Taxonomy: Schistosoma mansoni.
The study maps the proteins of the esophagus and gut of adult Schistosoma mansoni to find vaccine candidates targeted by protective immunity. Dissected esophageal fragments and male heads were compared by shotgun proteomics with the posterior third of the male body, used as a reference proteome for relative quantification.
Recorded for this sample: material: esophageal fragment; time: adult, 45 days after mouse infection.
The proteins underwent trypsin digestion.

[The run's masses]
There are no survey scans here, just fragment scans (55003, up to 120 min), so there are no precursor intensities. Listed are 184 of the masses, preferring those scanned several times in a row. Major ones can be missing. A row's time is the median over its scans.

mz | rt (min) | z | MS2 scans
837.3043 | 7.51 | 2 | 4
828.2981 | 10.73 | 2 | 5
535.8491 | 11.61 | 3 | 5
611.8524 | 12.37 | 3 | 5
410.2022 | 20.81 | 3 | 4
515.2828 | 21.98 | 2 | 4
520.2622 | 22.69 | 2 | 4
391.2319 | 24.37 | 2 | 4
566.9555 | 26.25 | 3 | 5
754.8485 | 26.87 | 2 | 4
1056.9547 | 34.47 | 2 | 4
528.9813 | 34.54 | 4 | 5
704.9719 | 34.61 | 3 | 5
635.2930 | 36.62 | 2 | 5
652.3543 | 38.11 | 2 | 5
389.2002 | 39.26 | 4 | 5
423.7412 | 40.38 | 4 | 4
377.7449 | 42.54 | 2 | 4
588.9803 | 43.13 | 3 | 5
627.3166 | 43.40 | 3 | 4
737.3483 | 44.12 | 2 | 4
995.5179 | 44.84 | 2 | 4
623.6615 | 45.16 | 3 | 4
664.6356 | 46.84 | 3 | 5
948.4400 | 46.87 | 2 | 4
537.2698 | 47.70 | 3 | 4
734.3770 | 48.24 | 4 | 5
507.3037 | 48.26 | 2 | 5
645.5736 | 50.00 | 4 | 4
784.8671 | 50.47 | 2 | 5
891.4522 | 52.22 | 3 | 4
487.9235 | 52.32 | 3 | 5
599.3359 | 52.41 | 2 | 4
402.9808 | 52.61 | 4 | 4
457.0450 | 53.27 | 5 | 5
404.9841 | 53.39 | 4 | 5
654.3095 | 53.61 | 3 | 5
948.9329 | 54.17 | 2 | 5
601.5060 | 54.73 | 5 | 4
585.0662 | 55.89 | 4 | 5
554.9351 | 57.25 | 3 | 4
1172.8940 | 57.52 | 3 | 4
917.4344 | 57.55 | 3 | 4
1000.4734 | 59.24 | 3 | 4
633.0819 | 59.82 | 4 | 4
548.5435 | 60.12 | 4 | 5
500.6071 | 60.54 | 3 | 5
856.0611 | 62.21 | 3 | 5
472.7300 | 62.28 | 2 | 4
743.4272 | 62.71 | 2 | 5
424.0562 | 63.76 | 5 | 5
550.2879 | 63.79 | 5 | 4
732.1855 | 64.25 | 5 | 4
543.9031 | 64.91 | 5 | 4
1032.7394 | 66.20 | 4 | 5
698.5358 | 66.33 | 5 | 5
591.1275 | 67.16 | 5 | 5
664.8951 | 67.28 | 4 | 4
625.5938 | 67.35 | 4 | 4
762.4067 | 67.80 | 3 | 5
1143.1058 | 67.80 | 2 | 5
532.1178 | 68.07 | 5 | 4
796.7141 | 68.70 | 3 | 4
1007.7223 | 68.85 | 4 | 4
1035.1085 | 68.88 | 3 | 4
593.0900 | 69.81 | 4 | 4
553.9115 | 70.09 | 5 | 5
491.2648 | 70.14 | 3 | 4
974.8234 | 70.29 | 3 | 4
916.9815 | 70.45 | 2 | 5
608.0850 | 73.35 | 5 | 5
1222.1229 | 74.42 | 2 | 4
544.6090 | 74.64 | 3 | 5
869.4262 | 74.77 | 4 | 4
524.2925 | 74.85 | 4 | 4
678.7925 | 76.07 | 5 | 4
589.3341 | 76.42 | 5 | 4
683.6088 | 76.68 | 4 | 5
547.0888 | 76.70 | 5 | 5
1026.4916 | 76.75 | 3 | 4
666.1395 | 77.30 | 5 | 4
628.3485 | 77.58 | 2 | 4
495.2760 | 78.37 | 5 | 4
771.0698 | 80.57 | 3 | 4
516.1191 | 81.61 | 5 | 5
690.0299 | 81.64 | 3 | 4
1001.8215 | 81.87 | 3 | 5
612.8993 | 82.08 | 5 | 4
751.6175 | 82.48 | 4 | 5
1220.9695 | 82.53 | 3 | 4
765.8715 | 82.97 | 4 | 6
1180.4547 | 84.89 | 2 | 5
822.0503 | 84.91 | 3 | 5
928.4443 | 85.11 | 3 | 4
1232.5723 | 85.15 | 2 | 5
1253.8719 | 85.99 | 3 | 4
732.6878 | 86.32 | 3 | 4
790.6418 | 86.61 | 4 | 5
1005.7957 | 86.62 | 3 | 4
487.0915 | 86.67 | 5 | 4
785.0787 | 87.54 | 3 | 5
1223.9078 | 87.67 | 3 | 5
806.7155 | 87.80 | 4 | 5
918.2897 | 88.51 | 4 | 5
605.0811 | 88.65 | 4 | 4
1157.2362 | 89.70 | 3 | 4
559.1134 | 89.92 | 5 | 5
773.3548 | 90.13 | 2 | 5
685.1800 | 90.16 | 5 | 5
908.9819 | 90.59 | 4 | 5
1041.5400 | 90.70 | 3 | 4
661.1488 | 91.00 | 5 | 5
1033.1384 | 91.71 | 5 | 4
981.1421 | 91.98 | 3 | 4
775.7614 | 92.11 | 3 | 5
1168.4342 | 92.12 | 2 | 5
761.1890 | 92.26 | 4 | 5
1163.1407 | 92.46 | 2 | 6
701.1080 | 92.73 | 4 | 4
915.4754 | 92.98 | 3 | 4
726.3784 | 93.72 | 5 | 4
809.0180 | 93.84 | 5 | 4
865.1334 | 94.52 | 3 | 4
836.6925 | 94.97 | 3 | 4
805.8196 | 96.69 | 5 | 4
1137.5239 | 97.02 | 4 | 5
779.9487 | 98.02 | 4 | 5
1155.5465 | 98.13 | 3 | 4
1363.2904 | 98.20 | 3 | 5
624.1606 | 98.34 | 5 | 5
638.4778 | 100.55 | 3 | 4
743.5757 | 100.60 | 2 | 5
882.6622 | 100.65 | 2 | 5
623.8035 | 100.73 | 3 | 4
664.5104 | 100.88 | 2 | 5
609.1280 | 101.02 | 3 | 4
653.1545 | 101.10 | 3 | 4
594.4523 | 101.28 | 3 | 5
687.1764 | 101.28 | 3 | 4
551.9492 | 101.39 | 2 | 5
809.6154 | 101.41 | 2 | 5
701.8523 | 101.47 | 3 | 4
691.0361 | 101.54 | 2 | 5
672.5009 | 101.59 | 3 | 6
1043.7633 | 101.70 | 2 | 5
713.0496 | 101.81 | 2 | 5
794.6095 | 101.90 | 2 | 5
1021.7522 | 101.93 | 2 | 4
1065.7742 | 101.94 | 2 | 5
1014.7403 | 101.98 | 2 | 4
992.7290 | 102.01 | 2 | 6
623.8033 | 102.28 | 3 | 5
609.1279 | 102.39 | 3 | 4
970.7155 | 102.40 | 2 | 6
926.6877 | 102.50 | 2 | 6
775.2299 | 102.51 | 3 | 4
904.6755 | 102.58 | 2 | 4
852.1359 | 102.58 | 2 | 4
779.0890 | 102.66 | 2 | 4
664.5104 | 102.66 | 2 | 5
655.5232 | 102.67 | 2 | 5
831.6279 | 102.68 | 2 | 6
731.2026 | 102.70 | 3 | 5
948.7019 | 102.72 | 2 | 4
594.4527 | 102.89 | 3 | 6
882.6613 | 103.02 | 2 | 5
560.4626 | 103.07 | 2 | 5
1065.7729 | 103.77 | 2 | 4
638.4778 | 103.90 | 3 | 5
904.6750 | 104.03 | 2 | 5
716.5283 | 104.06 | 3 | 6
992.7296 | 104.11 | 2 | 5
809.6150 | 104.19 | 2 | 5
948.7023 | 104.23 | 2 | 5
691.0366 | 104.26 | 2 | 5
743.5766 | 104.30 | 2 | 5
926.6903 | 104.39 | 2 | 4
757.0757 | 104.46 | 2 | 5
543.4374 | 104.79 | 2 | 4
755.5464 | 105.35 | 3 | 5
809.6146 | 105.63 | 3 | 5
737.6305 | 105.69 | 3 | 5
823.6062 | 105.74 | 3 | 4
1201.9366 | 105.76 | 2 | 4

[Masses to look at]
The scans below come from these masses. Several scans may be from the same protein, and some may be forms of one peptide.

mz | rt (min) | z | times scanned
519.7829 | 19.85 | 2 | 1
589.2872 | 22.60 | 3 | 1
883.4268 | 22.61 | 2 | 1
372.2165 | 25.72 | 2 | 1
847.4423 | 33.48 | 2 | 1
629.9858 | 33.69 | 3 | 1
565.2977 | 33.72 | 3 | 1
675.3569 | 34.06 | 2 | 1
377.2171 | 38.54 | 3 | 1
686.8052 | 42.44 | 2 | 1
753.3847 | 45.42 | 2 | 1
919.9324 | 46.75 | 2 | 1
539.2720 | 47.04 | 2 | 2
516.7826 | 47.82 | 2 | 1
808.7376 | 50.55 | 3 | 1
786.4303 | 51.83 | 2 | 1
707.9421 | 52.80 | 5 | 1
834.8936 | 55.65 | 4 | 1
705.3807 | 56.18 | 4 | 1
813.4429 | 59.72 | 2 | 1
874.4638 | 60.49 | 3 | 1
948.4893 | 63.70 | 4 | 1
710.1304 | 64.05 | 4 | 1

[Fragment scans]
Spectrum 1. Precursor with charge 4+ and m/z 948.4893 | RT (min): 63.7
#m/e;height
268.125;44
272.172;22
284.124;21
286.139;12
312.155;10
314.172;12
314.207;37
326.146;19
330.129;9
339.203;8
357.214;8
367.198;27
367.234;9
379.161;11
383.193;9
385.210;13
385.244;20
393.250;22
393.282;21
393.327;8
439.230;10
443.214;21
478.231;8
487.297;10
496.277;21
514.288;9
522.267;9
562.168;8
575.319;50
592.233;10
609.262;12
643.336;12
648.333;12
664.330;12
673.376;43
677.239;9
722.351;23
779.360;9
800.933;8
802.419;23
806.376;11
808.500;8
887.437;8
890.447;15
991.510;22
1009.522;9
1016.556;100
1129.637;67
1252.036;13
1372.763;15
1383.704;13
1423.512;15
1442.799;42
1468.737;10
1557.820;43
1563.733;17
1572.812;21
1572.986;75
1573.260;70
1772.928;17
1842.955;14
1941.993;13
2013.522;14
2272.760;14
Candidate peptides:
1. SILAEEPSTVPDAPNNLTVADVDANKITLEWSKPR (0.90)
Labelled peaks: y2 272.172 | internal PDA 284.124 | internal PST 286.139 | internal VPD 312.155 | internal LAE 314.172 | b3 314.207 | internal PNN 326.146 | internal AEE 330.129 | b4-H2O 367.234 | internal VPDA 383.193 | internal PSTV 385.210 | b4 385.244 | internal PNNL 439.230 | internal LAEE 443.214 | y4 487.297 | b5-H2O 496.277 | b5 514.288 | internal PDAPNN 609.262 | b6 643.336 | y5 673.376 | y6 802.419 | b10-H2O 1009.522 | y8 1016.556 | y9 1129.637 | y12 1442.799 | y13 1557.820 | y16 1842.955

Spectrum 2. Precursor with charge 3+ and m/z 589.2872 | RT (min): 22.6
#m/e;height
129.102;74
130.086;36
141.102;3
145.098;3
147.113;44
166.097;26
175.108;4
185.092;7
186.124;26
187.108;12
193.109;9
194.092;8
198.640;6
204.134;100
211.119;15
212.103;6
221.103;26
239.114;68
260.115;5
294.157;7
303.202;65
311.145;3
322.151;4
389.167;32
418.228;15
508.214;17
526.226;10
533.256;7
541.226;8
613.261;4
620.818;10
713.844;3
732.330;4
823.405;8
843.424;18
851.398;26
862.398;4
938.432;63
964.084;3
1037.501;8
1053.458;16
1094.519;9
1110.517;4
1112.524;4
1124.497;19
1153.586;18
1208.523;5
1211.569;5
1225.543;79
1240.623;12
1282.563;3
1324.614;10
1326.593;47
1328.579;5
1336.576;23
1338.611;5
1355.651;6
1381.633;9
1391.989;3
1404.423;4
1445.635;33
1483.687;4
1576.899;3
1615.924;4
Candidate peptides:
1. HTTADSPGRPNVDDVGK (0.99)
Labelled peaks: y1-H2O 129.102 | y1-NH3 130.086 | y1 147.113 | internal SP 185.092 | y2-H2O 186.124 | y2-NH3 187.108 | y2 204.134 | a2 211.119 | internal PN 212.103 | b2-H2O 221.103 | b2 239.114 | y3 303.202 | b3-H2O 322.151 | internal TTAD 389.167 | y4 418.228 | b5-H2O 508.214 | b5 526.226 | y5 533.256 | internal PNVDD 541.226 | b6 613.261 | y12++ 620.818 | y14++ 713.844 | b14++ 732.330 | y8 843.424 | y11 1153.586 | y12 1240.623 | y13 1355.651 | b14-H2O 1445.635

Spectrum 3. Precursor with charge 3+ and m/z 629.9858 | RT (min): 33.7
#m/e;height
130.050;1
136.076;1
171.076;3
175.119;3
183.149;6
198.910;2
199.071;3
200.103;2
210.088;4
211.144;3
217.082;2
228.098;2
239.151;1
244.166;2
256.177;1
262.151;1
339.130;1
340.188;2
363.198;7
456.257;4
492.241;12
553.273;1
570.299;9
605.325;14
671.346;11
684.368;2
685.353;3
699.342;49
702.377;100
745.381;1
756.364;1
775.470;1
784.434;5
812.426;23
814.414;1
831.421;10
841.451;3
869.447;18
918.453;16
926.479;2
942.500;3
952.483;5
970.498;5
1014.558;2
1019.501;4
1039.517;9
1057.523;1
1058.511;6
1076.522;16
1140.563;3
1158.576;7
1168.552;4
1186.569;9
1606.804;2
Candidate peptides:
1. VRAENELGTSEPLETSR (0.99)
Labelled peaks: y1 175.119 | internal PL-CO 183.149 | internal SE-H2O 199.071 | internal PL 211.144 | internal SE 217.082 | b2-NH3 239.151 | b2 256.177 | y2 262.151 | internal EPL 340.188 | y3 363.198 | b4 456.257 | y4 492.241 | b5-NH3 553.273 | b5 570.299 | y5 605.325 | a6 671.346 | y6-H2O 684.368 | y6-NH3 685.353 | b6 699.342 | y6 702.377 | a7 784.434 | b7 812.426 | y7 831.421 | a8 841.451 | b8 869.447 | y8 918.453 | a9 942.500 | b9-H2O 952.483 | b9 970.498 | y9 1019.501 | b10-H2O 1039.517 | b10 1057.523 | y10-H2O 1058.511 | y10 1076.522 | a11 1158.576 | b11-H2O 1168.552 | b11 1186.569

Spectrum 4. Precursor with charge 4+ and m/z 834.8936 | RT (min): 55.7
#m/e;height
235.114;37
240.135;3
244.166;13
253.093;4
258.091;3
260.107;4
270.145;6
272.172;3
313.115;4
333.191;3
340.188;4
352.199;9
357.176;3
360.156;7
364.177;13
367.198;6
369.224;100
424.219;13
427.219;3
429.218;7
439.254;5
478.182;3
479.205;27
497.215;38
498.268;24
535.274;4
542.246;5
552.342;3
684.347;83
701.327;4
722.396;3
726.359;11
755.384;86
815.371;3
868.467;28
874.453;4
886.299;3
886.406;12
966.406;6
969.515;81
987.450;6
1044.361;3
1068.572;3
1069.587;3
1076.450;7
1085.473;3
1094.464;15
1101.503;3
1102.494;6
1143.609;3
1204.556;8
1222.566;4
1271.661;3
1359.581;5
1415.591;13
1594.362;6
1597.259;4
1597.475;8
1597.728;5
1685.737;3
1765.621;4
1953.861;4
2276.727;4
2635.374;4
Candidate peptides:
1. HPFDPPSGMQKPTVEDTSDDSVTLAWEPPR (0.90)
Labelled peaks: y2 272.172 | y3-NH3 352.199 | internal PFD 360.156 | b3-H2O 364.177 | y3 369.224 | internal PTVE 427.219 | b4-H2O 479.205 | b4 497.215 | y4 498.268 | internal PTVED 542.246 | y5 684.347 | y6 755.384 | y7 868.467 | b9 966.406 | y8 969.515 | b10 1094.464 | b11-H2O 1204.556 | b11 1222.566
Probably co-isolated: VC[+57.0215]KFPLEVLGPC[+57.0215]NTANNYGYGK (3+), giving b2 260.107 | y3 367.198 | y4 424.219 | y6 701.327 | y7 815.371 | b7 874.453 | y8 886.406 | y9 987.450 | y10 1101.503 | y13 1415.591

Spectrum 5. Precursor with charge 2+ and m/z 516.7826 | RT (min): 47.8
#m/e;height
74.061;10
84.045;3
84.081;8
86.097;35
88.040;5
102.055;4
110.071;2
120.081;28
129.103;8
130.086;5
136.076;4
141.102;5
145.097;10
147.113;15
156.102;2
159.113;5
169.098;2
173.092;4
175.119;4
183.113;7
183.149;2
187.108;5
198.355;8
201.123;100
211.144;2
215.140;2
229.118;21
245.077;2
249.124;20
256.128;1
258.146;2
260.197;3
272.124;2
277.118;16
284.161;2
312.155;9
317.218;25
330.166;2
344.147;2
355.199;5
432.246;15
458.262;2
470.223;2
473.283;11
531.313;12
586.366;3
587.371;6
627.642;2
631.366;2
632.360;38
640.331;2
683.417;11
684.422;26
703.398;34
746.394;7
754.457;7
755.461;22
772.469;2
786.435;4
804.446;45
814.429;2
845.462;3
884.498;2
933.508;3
Candidate peptides:
1. DLTATVDGLK (0.99)
Labelled peaks: immonium T 74.061 | immonium K-NH3 84.081 | immonium L/I 86.097 | a1 88.040 | y1-H2O 129.103 | y1-NH3 130.086 | internal TA-CO 145.097 | y1 147.113 | internal TA 173.092 | a2 201.123 | internal LT 215.140 | b2 229.118 | y2 260.197 | internal VDG 272.124 | b3-H2O 312.155 | y3 317.218 | b3 330.166 | y4 432.246 | y5 531.313 | y6 632.360 | y7 703.398 | y8-H2O 786.435 | y8 804.446
Probably co-isolated: FEAPLLNAR (2+), giving y1 175.119 | b2 277.118 | y4 473.283 | y5 586.366 | y6 683.417 | y7 754.457

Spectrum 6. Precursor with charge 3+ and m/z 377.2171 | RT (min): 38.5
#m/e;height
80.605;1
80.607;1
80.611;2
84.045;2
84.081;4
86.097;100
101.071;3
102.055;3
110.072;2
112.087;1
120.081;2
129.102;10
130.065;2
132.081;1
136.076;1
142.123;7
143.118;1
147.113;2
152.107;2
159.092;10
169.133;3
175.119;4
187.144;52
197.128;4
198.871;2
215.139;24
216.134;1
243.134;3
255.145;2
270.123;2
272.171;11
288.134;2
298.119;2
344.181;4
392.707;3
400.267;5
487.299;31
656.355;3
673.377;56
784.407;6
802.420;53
Compared with scan 1, this peptide measures about 2661.30 Da lighter. The peaks in common include scan 1's y2, y4, y5 and y6.
Candidate peptides:
1. ITLEWSKPR (0.99)
Labelled peaks: immonium E-H2O 84.045 | immonium K-NH3 84.081 | immonium L/I 86.097 | immonium E 102.055 | immonium R-NH3 112.087 | immonium W 159.092 | y1 175.119 | a2 187.144 | b2-H2O 197.128 | b2 215.139 | internal SK 216.134 | internal LE 243.134 | y2-NH3 255.145 | y2 272.171 | internal TLE 344.181 | y6-H2O++ 392.707 | y3 400.267 | y4 487.299 | y5-NH3 656.355 | y5 673.377 | y6-H2O 784.407 | y6 802.420

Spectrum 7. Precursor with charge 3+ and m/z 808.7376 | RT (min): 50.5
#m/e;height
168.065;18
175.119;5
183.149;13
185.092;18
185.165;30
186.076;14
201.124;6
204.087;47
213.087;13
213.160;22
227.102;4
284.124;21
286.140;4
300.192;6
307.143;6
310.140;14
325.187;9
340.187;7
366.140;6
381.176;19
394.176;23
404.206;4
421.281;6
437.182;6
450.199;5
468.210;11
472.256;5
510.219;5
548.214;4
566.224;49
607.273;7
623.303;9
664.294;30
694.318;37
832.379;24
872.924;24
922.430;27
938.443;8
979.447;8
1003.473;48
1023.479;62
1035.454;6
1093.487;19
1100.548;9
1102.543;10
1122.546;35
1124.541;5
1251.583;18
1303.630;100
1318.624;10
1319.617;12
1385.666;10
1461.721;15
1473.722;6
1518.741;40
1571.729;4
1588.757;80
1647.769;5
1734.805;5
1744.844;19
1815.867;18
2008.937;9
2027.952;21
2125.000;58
Candidate peptides:
1. VLSPPDAPEGPLEVTDIKGDSC[+57.0215]K (0.99)
Labelled peaks: internal SP 185.092 | a2 185.165 | internal LS 201.124 | internal PD 213.087 | b2 213.160 | internal PE 227.102 | internal PDA 284.124 | b3 300.192 | y2 307.143 | internal PPD 310.140 | internal PLE 340.187 | internal PPDA 381.176 | y3 394.176 | y7++ 404.206 | internal PDAPE 510.219 | y5-H2O 548.214 | y5 566.224 | internal PPDAPE 607.273 | internal PEGPLE 623.303 | y6 694.318 | y16++ 872.924 | y8 922.430 | y9 1023.479 | y10 1122.546 | y11 1251.583 | y13 1461.721 | y14 1518.741 | y16 1744.844 | y17 1815.867 | y19 2027.952 | y20 2125.000

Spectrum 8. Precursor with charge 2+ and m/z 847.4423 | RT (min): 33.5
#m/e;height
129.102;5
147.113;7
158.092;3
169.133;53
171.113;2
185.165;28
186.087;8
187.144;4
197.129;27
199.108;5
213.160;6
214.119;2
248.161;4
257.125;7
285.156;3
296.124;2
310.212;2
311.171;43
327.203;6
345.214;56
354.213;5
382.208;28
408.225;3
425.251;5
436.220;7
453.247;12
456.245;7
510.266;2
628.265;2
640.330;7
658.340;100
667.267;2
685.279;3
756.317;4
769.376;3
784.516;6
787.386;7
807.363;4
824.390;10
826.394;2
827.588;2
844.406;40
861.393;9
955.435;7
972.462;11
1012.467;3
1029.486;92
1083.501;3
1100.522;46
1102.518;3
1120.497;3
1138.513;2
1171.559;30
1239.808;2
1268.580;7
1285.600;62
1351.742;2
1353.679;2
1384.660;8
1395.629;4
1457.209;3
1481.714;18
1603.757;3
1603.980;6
Candidate peptides:
1. VIPVNAAGQGEPSEPTK (0.99)
Labelled peaks: y1-H2O 129.102 | y1 147.113 | internal NA-CO 158.092 | internal PV-CO 169.133 | internal PT-CO 171.113 | a2 185.165 | internal NA 186.087 | internal PV 197.129 | internal PT 199.108 | b2 213.160 | internal VN 214.119 | y2 248.161 | internal NAA 257.125 | internal VNA 285.156 | b3 310.212 | internal PVN 311.171 | y3-H2O 327.203 | y3 345.214 | internal PVNA 382.208 | internal PVNAA 453.247 | y4-H2O 456.245 | internal PVNAAG 510.266 | y6-H2O 640.330 | y6 658.340 | y7-H2O 769.376 | y7 787.386 | y8-H2O 826.394 | y8 844.406 | y9-NH3 955.435 | y9 972.462 | y10-NH3 1012.467 | y10 1029.486 | y11-NH3 1083.501 | y11 1100.522 | y12 1171.559 | y13-NH3 1268.580 | y13 1285.600 | y14 1384.660 | y15 1481.714

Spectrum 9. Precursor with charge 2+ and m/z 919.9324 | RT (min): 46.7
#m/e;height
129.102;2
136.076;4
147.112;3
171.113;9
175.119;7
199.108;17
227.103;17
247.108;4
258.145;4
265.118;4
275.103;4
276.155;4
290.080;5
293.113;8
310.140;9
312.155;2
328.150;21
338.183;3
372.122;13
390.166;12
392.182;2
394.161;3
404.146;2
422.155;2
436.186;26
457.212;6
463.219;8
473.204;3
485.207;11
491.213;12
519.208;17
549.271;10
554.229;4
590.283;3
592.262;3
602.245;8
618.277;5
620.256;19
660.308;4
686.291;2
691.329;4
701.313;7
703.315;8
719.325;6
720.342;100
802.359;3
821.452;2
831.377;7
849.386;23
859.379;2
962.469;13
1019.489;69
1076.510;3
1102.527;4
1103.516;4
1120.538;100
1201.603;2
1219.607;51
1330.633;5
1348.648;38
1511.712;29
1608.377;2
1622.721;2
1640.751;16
Candidate peptides:
1. TPEYEVTGLEPGNNYR (0.99)
Labelled peaks: immonium Y 136.076 | a2 171.113 | y1 175.119 | b2 199.108 | internal PE 227.103 | internal VTG 258.145 | internal EY-CO 265.118 | internal EY-H2O 275.103 | internal EY 293.113 | b3-H2O 310.140 | b3 328.150 | y2 338.183 | internal PEY 390.166 | internal YEV 392.182 | internal EYE-H2O 404.146 | internal EYE 422.155 | a4 463.219 | b4-H2O 473.204 | b4 491.213 | internal PEYE 519.208 | a5 592.262 | b5-H2O 602.245 | internal PEYEV 618.277 | b5 620.256 | a6 691.329 | b6-H2O 701.313 | y6-NH3 703.315 | b6 719.325 | y6 720.342 | b7-H2O 802.359 | y7-H2O 831.377 | y7 849.386 | b8-H2O 859.379 | y8 962.469 | y9 1019.489 | y10-H2O 1102.527 | y10-NH3 1103.516 | y10 1120.538 | y11-H2O 1201.603 | y11 1219.607 | y12-H2O 1330.633 | y12 1348.648 | y13 1511.712 | y14 1640.751

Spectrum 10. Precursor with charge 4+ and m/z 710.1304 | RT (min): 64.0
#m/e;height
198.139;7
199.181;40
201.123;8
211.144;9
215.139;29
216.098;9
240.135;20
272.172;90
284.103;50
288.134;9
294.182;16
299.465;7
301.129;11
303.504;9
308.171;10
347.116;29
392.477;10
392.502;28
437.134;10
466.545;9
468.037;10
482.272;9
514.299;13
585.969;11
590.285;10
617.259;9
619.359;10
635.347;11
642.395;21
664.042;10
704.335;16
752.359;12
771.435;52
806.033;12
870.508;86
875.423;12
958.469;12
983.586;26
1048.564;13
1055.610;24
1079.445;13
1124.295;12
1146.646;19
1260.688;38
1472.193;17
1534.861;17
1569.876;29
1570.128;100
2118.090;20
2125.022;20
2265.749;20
Candidate peptides:
1. LTWNPPKNNGGSPITNYIVEKLEPR (0.90)
Labelled peaks: b2 215.139 | y2 272.172 | y4 514.299 | y5 642.395 | y6 771.435 | y7 870.508 | y8 983.586 | y9 1146.646 | y10 1260.688

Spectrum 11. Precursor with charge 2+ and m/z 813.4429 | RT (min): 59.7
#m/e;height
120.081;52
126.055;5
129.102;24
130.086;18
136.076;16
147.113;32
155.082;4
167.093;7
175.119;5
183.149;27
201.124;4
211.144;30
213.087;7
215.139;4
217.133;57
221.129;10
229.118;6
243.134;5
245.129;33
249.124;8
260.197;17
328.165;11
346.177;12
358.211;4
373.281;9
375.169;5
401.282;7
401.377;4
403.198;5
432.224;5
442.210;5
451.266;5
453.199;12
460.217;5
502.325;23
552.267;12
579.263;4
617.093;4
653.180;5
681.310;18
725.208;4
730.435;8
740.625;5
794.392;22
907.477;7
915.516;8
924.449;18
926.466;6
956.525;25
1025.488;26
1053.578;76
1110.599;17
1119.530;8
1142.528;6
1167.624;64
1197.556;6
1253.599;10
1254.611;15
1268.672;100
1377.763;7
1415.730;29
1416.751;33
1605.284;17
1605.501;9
Candidate peptides:
1. IPFTGGPPEEVELIK (0.99)
Labelled peaks: immonium F 120.081 | y1-H2O 129.102 | y1-NH3 130.086 | y1 147.113 | internal GP 155.082 | a2 183.149 | internal EV-CO 201.124 | b2 211.144 | internal EL-CO 215.139 | internal PF-CO 217.133 | internal FT-CO 221.129 | internal EV 229.118 | internal EL 243.134 | internal PF 245.129 | internal FT 249.124 | y2 260.197 | internal PFT-H2O 328.165 | internal PFT 346.177 | b3 358.211 | y3 373.281 | internal PFTG 403.198 | internal PPEE 453.199 | internal PFTGG 460.217 | y4 502.325 | internal PPEEV 552.267 | internal PPEEVE 681.310 | y6 730.435 | y8 956.525 | b10 1025.488 | y9 1053.578 | y10 1110.599 | y11 1167.624 | b12 1253.599 | b12 isotope 1254.611 | y12 1268.672 | y13 1415.730

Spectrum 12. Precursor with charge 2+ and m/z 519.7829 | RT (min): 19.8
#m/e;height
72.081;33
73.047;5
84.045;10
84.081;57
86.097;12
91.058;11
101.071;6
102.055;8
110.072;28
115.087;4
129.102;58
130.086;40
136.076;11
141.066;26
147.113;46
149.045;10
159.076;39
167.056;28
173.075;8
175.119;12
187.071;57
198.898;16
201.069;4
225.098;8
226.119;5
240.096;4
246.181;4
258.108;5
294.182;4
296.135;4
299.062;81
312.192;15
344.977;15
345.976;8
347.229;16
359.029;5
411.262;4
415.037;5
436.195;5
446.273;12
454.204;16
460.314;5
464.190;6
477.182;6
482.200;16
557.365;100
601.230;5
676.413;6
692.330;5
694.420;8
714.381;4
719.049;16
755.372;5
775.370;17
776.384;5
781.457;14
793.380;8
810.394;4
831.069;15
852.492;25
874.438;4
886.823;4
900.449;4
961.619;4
Candidate peptides:
1. GEASHPLTVK (0.99)
Labelled peaks: immonium V 72.081 | immonium E-H2O 84.045 | immonium K-NH3 84.081 | immonium L/I 86.097 | immonium E 102.055 | immonium H 110.072 | y1-H2O 129.102 | y1-NH3 130.086 | y1 147.113 | a2 159.076 | b2 187.071 | internal SH 225.098 | b3-H2O 240.096 | y2 246.181 | b3 258.108 | internal PLT-H2O 294.182 | internal ASH 296.135 | internal PLT 312.192 | y3 347.229 | internal PLTV 411.262 | a5 454.204 | y4 460.314 | b5-H2O 464.190 | b5 482.200 | y5 557.365 | y6-H2O 676.413 | b7 692.330 | y6 694.420 | b8-H2O 775.370 | y7 781.457 | b8 793.380 | y8 852.492 | b9-H2O 874.438

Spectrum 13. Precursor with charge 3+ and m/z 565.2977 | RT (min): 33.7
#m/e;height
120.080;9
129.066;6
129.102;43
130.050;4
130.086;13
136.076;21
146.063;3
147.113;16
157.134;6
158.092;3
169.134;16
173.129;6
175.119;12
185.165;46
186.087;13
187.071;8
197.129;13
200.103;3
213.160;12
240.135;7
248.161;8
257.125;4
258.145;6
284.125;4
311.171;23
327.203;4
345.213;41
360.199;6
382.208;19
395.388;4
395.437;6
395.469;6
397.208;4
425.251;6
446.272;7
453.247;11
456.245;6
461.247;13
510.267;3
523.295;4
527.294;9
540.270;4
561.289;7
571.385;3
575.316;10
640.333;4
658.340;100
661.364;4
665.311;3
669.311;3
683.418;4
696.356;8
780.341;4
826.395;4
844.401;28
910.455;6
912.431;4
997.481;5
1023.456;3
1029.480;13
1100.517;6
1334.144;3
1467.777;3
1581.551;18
Same neutral mass as scan 8, in a different charge state and at about the same time. Recurring here: scan 8's b2, y1, y2, y3, y6, y8, y10 and y11.
Candidate peptides:
1. VIPVNAAGQGEPSEPTK (0.99)
Labelled peaks: internal AG 129.066 | y1-H2O 129.102 | y1-NH3 130.086 | y1 147.113 | internal NA-CO 158.092 | internal PV-CO 169.134 | a2 185.165 | internal NA 186.087 | internal GE 187.071 | internal PV 197.129 | internal AAG 200.103 | b2 213.160 | y2 248.161 | internal NAA 257.125 | internal GEP 284.125 | internal PVN 311.171 | y3-H2O 327.203 | y3 345.213 | internal PVNA 382.208 | internal PVNAA 453.247 | y4-H2O 456.245 | internal PVNAAG 510.267 | y5 561.289 | y6-H2O 640.333 | y6 658.340 | y8-H2O 826.395 | y8 844.401 | y10 1029.480 | y11 1100.517

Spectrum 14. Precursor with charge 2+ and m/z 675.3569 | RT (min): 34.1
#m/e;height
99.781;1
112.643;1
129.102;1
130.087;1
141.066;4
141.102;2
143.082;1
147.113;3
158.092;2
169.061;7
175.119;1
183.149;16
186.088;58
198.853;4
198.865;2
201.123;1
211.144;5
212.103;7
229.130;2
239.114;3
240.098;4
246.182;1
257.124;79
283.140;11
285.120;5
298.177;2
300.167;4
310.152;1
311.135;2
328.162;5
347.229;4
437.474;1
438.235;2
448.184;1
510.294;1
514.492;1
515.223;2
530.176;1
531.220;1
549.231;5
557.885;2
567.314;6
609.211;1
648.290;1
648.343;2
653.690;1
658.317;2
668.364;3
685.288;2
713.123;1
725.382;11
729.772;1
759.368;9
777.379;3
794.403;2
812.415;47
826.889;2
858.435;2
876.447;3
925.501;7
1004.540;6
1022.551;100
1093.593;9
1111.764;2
Candidate peptides:
1. ANAAPISGTGYTVK (0.99)
Labelled peaks: y1-H2O 129.102 | y1-NH3 130.087 | internal AA 143.082 | y1 147.113 | a2 158.092 | b2-NH3 169.061 | internal PI-CO 183.149 | b2 186.088 | internal IS 201.123 | internal PI 211.144 | a3 229.130 | b3-H2O 239.114 | b3-NH3 240.098 | y2 246.182 | b3 257.124 | internal PIS 298.177 | a4 300.167 | b4-H2O 310.152 | b4-NH3 311.135 | b4 328.162 | y3 347.229 | y4 510.294 | y5 567.314 | y6 668.364 | y7 725.382 | y8-H2O 794.403 | y8 812.415 | y9 925.501 | y10-H2O 1004.540 | y10 1022.551 | y11 1093.593

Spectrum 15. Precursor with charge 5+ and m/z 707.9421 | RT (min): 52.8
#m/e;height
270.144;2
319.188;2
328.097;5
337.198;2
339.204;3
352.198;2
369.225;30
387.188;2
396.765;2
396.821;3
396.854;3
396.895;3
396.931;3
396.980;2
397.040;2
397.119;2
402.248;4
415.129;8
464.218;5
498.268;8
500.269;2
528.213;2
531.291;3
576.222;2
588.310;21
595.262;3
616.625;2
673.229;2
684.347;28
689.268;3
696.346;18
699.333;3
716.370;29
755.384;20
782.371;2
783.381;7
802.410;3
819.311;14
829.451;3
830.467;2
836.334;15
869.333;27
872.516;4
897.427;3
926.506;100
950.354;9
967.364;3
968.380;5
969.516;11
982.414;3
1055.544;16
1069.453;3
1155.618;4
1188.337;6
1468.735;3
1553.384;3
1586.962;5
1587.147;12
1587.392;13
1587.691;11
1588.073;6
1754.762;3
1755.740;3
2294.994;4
Compared with scan 4, this peptide measures about 199.13 Da heavier. Recurring here: scan 4's y3, y4, y5, y6 and y8. Moved by the same mass: that scan's b4 to 696.346 (b6 here).
Candidate peptides:
1. AKHPFDPPSGMQKPTVEDTSDDSVTLAWEPPR (0.90)
Labelled peaks: b3-H2O 319.188 | b3 337.198 | y3-NH3 352.198 | y3 369.225 | y4 498.268 | y5 684.347 | b6 696.346 | y6 755.384 | y8 969.516 | y10 1155.618
Probably co-isolated: NQNTC[+57.0215]AFMVEPIQGEAGVR (3+), giving y4 402.248 | y5 531.291 | y6 588.310 | b6 689.268 | y7 716.370 | y8 829.451 | b7 836.334 | y9 926.506 | y10 1055.544

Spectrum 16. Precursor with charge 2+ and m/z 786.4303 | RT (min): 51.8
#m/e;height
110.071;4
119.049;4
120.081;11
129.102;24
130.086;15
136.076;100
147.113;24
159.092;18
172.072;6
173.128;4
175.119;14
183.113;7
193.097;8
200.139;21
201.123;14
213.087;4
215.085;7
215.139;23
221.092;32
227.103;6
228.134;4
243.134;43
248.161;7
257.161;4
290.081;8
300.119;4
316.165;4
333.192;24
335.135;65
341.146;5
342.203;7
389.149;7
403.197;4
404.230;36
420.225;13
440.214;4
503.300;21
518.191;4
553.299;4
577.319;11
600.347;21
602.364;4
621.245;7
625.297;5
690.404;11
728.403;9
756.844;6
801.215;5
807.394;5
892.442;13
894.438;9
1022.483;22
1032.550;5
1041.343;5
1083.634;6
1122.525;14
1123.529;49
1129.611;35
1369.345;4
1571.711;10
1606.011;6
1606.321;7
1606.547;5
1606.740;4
Candidate peptides:
1. LEVTPNEVIITDTK (0.99)
Labelled peaks: y1-H2O 129.102 | y1-NH3 130.086 | y1 147.113 | a2 215.139 | b2 243.134 | y2 248.161 | internal PNE 341.146 | b3 342.203 | internal PNEV 440.214 | internal PNEVI 553.299 | y5 577.319 | y6 690.404 | y9 1032.550 | y10 1129.611
Probably co-isolated: YGNITEC[+57.0215]EVVAWK (2+), giving b2 221.092 | y2 333.192 | b3 335.135 | y3 404.230 | y4 503.300 | y5 602.364

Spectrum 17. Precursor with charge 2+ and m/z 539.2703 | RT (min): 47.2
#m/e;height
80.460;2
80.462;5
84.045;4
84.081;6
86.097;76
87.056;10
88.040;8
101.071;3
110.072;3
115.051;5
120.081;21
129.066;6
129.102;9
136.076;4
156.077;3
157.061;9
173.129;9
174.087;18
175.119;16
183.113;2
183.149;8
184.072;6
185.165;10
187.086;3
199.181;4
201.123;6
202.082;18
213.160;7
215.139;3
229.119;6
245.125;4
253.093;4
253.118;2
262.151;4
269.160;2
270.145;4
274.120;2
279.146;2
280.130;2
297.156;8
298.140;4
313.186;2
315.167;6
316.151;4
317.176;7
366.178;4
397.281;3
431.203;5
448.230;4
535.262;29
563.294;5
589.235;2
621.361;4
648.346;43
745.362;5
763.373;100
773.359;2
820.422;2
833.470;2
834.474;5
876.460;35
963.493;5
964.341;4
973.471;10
Candidate peptides:
1. NSIDLSWSR (0.99)
Labelled peaks: immonium L/I 86.097 | a1 87.056 | immonium D 88.040 | internal SI-CO 173.129 | a2 174.087 | y1 175.119 | internal SI-H2O 183.113 | b2-H2O 184.072 | internal SI 201.123 | b2 202.082 | internal ID 229.119 | y2-NH3 245.125 | y2 262.151 | internal SW 274.120 | b3-H2O 297.156 | b3-NH3 298.140 | b3 315.167 | internal SID 316.151 | y3-NH3 431.203 | y3 448.230 | y4 535.262 | y5 648.346 | y6-H2O 745.362 | y6 763.373 | y7 876.460 | y8 963.493

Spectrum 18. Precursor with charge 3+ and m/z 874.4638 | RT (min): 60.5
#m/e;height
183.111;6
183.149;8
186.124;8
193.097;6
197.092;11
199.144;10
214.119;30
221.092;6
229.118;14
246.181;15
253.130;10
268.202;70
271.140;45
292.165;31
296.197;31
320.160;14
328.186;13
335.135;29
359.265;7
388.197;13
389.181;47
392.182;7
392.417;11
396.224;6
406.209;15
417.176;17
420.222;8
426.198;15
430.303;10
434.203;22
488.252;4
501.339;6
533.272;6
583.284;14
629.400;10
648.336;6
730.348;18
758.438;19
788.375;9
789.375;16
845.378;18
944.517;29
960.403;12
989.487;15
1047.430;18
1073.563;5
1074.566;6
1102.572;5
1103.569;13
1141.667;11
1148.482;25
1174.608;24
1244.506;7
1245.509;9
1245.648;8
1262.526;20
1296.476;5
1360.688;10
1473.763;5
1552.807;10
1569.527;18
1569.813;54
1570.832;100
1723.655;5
Candidate peptides:
1. VNGYVVEYKPLNATEWEQAAIVK (0.90)
Labelled peaks: a2 186.124 | b2-NH3 197.092 | b2 214.119 | y2 246.181 | b3-H2O 253.130 | b3 271.140 | internal GYV 320.160 | internal VVE 328.186 | internal NGY 335.135 | y3 359.265 | internal VEY 392.182 | internal PLNA 396.224 | a4 406.209 | b4-NH3 417.176 | y4 430.303 | b4 434.203 | y5 501.339 | b5 533.272 | y6 629.400 | y7 758.438 | y8 944.517 | y9 1073.563 | y9 isotope 1074.566 | y10 1174.608 | y11 1245.648 | y14-NH3 1552.807 | y14 1569.813

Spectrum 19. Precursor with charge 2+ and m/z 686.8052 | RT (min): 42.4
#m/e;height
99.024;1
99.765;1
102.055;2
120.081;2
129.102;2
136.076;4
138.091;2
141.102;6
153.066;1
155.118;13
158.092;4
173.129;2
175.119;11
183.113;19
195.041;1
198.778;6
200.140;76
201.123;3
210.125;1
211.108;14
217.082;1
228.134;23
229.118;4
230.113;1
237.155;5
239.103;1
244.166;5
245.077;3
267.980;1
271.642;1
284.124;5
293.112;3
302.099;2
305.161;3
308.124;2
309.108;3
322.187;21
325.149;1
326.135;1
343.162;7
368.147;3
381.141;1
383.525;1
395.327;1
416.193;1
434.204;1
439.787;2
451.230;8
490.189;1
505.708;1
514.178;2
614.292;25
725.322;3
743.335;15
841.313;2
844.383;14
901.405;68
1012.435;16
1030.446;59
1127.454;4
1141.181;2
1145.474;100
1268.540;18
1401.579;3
Candidate peptides:
1. NLDEGTEYEFR (0.99)
Labelled peaks: immonium E 102.055 | immonium F 120.081 | immonium Y 136.076 | y1-NH3 158.092 | y1 175.119 | a2 200.140 | internal LD-CO 201.123 | b2-H2O 210.125 | b2-NH3 211.108 | internal DE-CO 217.082 | b2 228.134 | internal LD 229.118 | internal DE 245.077 | internal EY 293.112 | internal DEG 302.099 | y2-NH3 305.161 | y2 322.187 | b3-H2O 325.149 | b3-NH3 326.135 | b3 343.162 | y3-NH3 434.204 | y3 451.230 | y4 614.292 | y5-H2O 725.322 | y5 743.335 | y6 844.383 | y7 901.405 | y8-H2O 1012.435 | y8 1030.446 | y9-H2O 1127.454 | y9 1145.474

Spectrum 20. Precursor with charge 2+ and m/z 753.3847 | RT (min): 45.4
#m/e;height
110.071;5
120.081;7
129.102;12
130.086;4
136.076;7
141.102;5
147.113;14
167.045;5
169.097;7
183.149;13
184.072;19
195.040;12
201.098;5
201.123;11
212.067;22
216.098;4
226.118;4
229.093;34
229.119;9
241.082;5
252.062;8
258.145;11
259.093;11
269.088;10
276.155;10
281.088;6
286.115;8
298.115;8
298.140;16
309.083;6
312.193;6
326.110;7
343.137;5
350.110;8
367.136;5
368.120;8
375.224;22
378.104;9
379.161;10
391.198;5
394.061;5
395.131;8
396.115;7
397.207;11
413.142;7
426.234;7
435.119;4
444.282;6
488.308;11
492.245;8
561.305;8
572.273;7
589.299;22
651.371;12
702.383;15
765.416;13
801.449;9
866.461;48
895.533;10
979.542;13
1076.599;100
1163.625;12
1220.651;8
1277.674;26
Candidate peptides:
1. NNGGSPITNYIVEK (0.99)
Labelled peaks: y1-H2O 129.102 | y1-NH3 130.086 | immonium Y 136.076 | y1 147.113 | a2 201.098 | internal VE-CO 201.123 | b2-NH3 212.067 | internal TN 216.098 | b2 229.093 | internal VE 229.119 | y2-H2O 258.145 | b3-NH3 269.088 | y2 276.155 | b3 286.115 | internal PIT 312.193 | b4-NH3 326.110 | b4 343.137 | y3 375.224 | internal TNY 379.161 | internal NYI 391.198 | b5-NH3 413.142 | internal PITN 426.234 | y4 488.308 | internal ITNY 492.245 | internal PITNY 589.299 | y5 651.371 | internal PITNYI 702.383 | y6 765.416 | y7 866.461 | y8 979.542 | y9 1076.599 | y10 1163.625 | y11 1220.651 | y12 1277.674

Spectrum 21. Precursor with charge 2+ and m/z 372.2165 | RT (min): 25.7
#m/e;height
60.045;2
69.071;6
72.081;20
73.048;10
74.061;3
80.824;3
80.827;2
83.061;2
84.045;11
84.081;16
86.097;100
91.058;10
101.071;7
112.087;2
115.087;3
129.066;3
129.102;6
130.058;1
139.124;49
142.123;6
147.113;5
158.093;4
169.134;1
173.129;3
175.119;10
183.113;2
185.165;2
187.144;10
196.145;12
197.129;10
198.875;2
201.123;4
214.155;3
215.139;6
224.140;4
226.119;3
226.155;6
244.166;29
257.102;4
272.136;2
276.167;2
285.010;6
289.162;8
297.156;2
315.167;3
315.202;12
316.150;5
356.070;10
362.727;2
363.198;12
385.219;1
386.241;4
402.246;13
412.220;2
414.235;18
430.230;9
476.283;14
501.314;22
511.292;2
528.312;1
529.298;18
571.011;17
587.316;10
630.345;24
Candidate peptides:
1. ITVDAPK (0.90)
Labelled peaks: immonium V 72.081 | immonium T 74.061 | immonium K-NH3 84.081 | immonium L/I 86.097 | y1-H2O 129.102 | y1 147.113 | internal TV-CO 173.129 | internal TV-H2O 183.113 | a2 187.144 | b2-H2O 197.129 | internal TV 201.123 | b2 215.139 | y2-H2O 226.155 | y2 244.166 | y3 315.202 | internal TVD 316.150 | y4-H2O 412.220 | y4 430.230 | y5-H2O 511.292 | y5 529.298 | y6 630.345

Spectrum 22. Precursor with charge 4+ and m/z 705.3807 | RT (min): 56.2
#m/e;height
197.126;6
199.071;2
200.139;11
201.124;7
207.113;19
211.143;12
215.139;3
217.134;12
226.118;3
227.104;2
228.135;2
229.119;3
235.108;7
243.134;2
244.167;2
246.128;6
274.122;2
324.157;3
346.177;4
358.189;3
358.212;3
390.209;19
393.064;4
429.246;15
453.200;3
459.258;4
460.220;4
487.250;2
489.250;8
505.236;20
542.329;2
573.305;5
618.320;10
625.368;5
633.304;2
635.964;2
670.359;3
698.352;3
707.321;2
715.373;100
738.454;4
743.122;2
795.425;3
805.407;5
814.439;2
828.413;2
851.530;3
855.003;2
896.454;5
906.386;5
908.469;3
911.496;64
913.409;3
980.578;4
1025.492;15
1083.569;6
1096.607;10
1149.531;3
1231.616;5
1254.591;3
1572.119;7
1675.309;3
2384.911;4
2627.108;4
Relative to scan 11, this peptide measures about 1192.62 Da heavier. The peaks in common include that scan's b2, b3 and b10.
Candidate peptides:
1. IPFTGGPPEEVELIKDGKPVPLDTNR (0.99)
Labelled peaks: internal EV-CO 201.124 | b2 211.143 | internal EL-CO 215.139 | internal PE 227.104 | internal EV 229.119 | internal EL 243.134 | internal PPE 324.157 | internal PFT 346.177 | y6++ 358.189 | b3 358.212 | y3 390.209 | internal KDGK 429.246 | internal PPEE 453.200 | b4 459.258 | internal PFTGG 460.220 | y4 505.236 | b6 573.305 | y5 618.320 | b7 670.359 | y6-NH3 698.352 | y6 715.373 | b15-H2O++ 795.425 | y7 814.439 | b9 896.454 | y8 911.496 | b10 1025.492 | y10 1096.607

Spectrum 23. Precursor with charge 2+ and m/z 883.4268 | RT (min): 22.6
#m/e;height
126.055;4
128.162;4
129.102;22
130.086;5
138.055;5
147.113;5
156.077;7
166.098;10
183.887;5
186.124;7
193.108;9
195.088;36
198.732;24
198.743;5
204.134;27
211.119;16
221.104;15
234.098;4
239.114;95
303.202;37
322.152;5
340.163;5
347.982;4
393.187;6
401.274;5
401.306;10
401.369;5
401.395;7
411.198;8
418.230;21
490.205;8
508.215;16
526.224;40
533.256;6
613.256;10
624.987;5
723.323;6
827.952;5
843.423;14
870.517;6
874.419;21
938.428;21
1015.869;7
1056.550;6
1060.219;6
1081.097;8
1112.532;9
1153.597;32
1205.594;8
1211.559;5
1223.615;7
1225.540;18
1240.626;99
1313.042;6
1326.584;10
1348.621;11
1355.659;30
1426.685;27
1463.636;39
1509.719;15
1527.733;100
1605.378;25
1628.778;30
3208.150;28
The same neutral mass as scan 2, in a different charge state and at about the same time. Recurring here: scan 2's y2, y3, y4, y5, y8, y11, y12 and y13.
Candidate peptides:
1. HTTADSPGRPNVDDVGK (0.99)
Labelled peaks: y1-H2O 129.102 | y1-NH3 130.086 | y1 147.113 | y2-H2O 186.124 | y2 204.134 | a2 211.119 | b2-H2O 221.104 | b2 239.114 | y3 303.202 | b3-H2O 322.152 | b3 340.163 | b4-H2O 393.187 | b4 411.198 | y4 418.230 | b5-H2O 508.215 | b5 526.224 | y5 533.256 | b6 613.256 | b14-H2O++ 723.323 | y8 843.423 | precursor-H2O++ 874.419 | y10 1056.550 | y11 1153.597 | y12 1240.626 | b13 1348.621 | y13 1355.659 | y14 1426.685 | b14 1463.636 | y15-H2O 1509.719 | y15 1527.733 | y16 1628.778

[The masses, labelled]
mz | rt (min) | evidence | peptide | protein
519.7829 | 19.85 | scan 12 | GEASHPLTVK | non-specific serine/threonine protein kinase (A0A5K4ELN3)
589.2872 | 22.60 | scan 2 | HTTADSPGRPNVDDVGK | non-specific serine/threonine protein kinase (A0A5K4ELN3)
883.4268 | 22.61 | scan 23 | HTTADSPGRPNVDDVGK | non-specific serine/threonine protein kinase (A0A5K4ELN3)
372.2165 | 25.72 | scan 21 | ITVDAPK | non-specific serine/threonine protein kinase (A0A5K4ELN3)
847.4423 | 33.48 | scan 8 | VIPVNAAGQGEPSEPTK | non-specific serine/threonine protein kinase (A0A5K4ELN3)
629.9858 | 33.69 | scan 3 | VRAENELGTSEPLETSR | non-specific serine/threonine protein kinase (A0A5K4ELN3)
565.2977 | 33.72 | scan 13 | VIPVNAAGQGEPSEPTK | non-specific serine/threonine protein kinase (A0A5K4ELN3)
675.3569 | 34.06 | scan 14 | ANAAPISGTGYTVK | non-specific serine/threonine protein kinase (A0A5K4ELN3)
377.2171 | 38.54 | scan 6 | ITLEWSKPR | non-specific serine/threonine protein kinase (A0A5K4ELN3)
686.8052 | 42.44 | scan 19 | NLDEGTEYEFR | non-specific serine/threonine protein kinase (A0A5K4ELN3)
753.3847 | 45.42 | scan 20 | NNGGSPITNYIVEK | non-specific serine/threonine protein kinase (A0A5K4ELN3)
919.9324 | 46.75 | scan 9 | TPEYEVTGLEPGNNYR | non-specific serine/threonine protein kinase (A0A5K4ELN3)
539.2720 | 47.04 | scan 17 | NSIDLSWSR | non-specific serine/threonine protein kinase (A0A5K4ELN3)
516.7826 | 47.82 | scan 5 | DLTATVDGLK | non-specific serine/threonine protein kinase (A0A5K4ELN3)
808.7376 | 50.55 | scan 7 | VLSPPDAPEGPLEVTDIKGDSC[+57.0215]K | non-specific serine/threonine protein kinase (A0A5K4ELN3)
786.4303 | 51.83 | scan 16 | LEVTPNEVIITDTK | non-specific serine/threonine protein kinase (A0A5K4ELN3)
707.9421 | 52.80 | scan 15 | AKHPFDPPSGMQKPTVEDTSDDSVTLAWEPPR | non-specific serine/threonine protein kinase (A0A5K4ELN3)
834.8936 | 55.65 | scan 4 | HPFDPPSGMQKPTVEDTSDDSVTLAWEPPR | non-specific serine/threonine protein kinase (A0A5K4ELN3)
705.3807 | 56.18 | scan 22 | IPFTGGPPEEVELIKDGKPVPLDTNR | non-specific serine/threonine protein kinase (A0A5K4ELN3)
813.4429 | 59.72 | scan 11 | IPFTGGPPEEVELIK | non-specific serine/threonine protein kinase (A0A5K4ELN3)
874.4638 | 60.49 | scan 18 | VNGYVVEYKPLNATEWEQAAIVK | non-specific serine/threonine protein kinase (A0A5K4ELN3)
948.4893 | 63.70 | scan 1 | SILAEEPSTVPDAPNNLTVADVDANKITLEWSKPR | non-specific serine/threonine protein kinase (A0A5K4ELN3)
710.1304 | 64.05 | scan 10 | LTWNPPKNNGGSPITNYIVEKLEPR | non-specific serine/threonine protein kinase (A0A5K4ELN3)

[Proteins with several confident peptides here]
- Scans 1, 2, 3, 4, 5, 6, 7, 8, 9, 10, 11, 12, 13, 14, 15, 16, 17, 18, 19, 20, 21, 22 and 23: 21 peptides of non-specific serine/threonine protein kinase (A0A5K4ELN3). These scans cover residues 3154-3164, 3185-3216, 3238-3251, 3263-3279, 3292-3298, 3312-3337, 3340-3353, 3371-3428, 3441-3456, 3459-3510, 3517-3549 and 3582-3607 of its 6393 residues.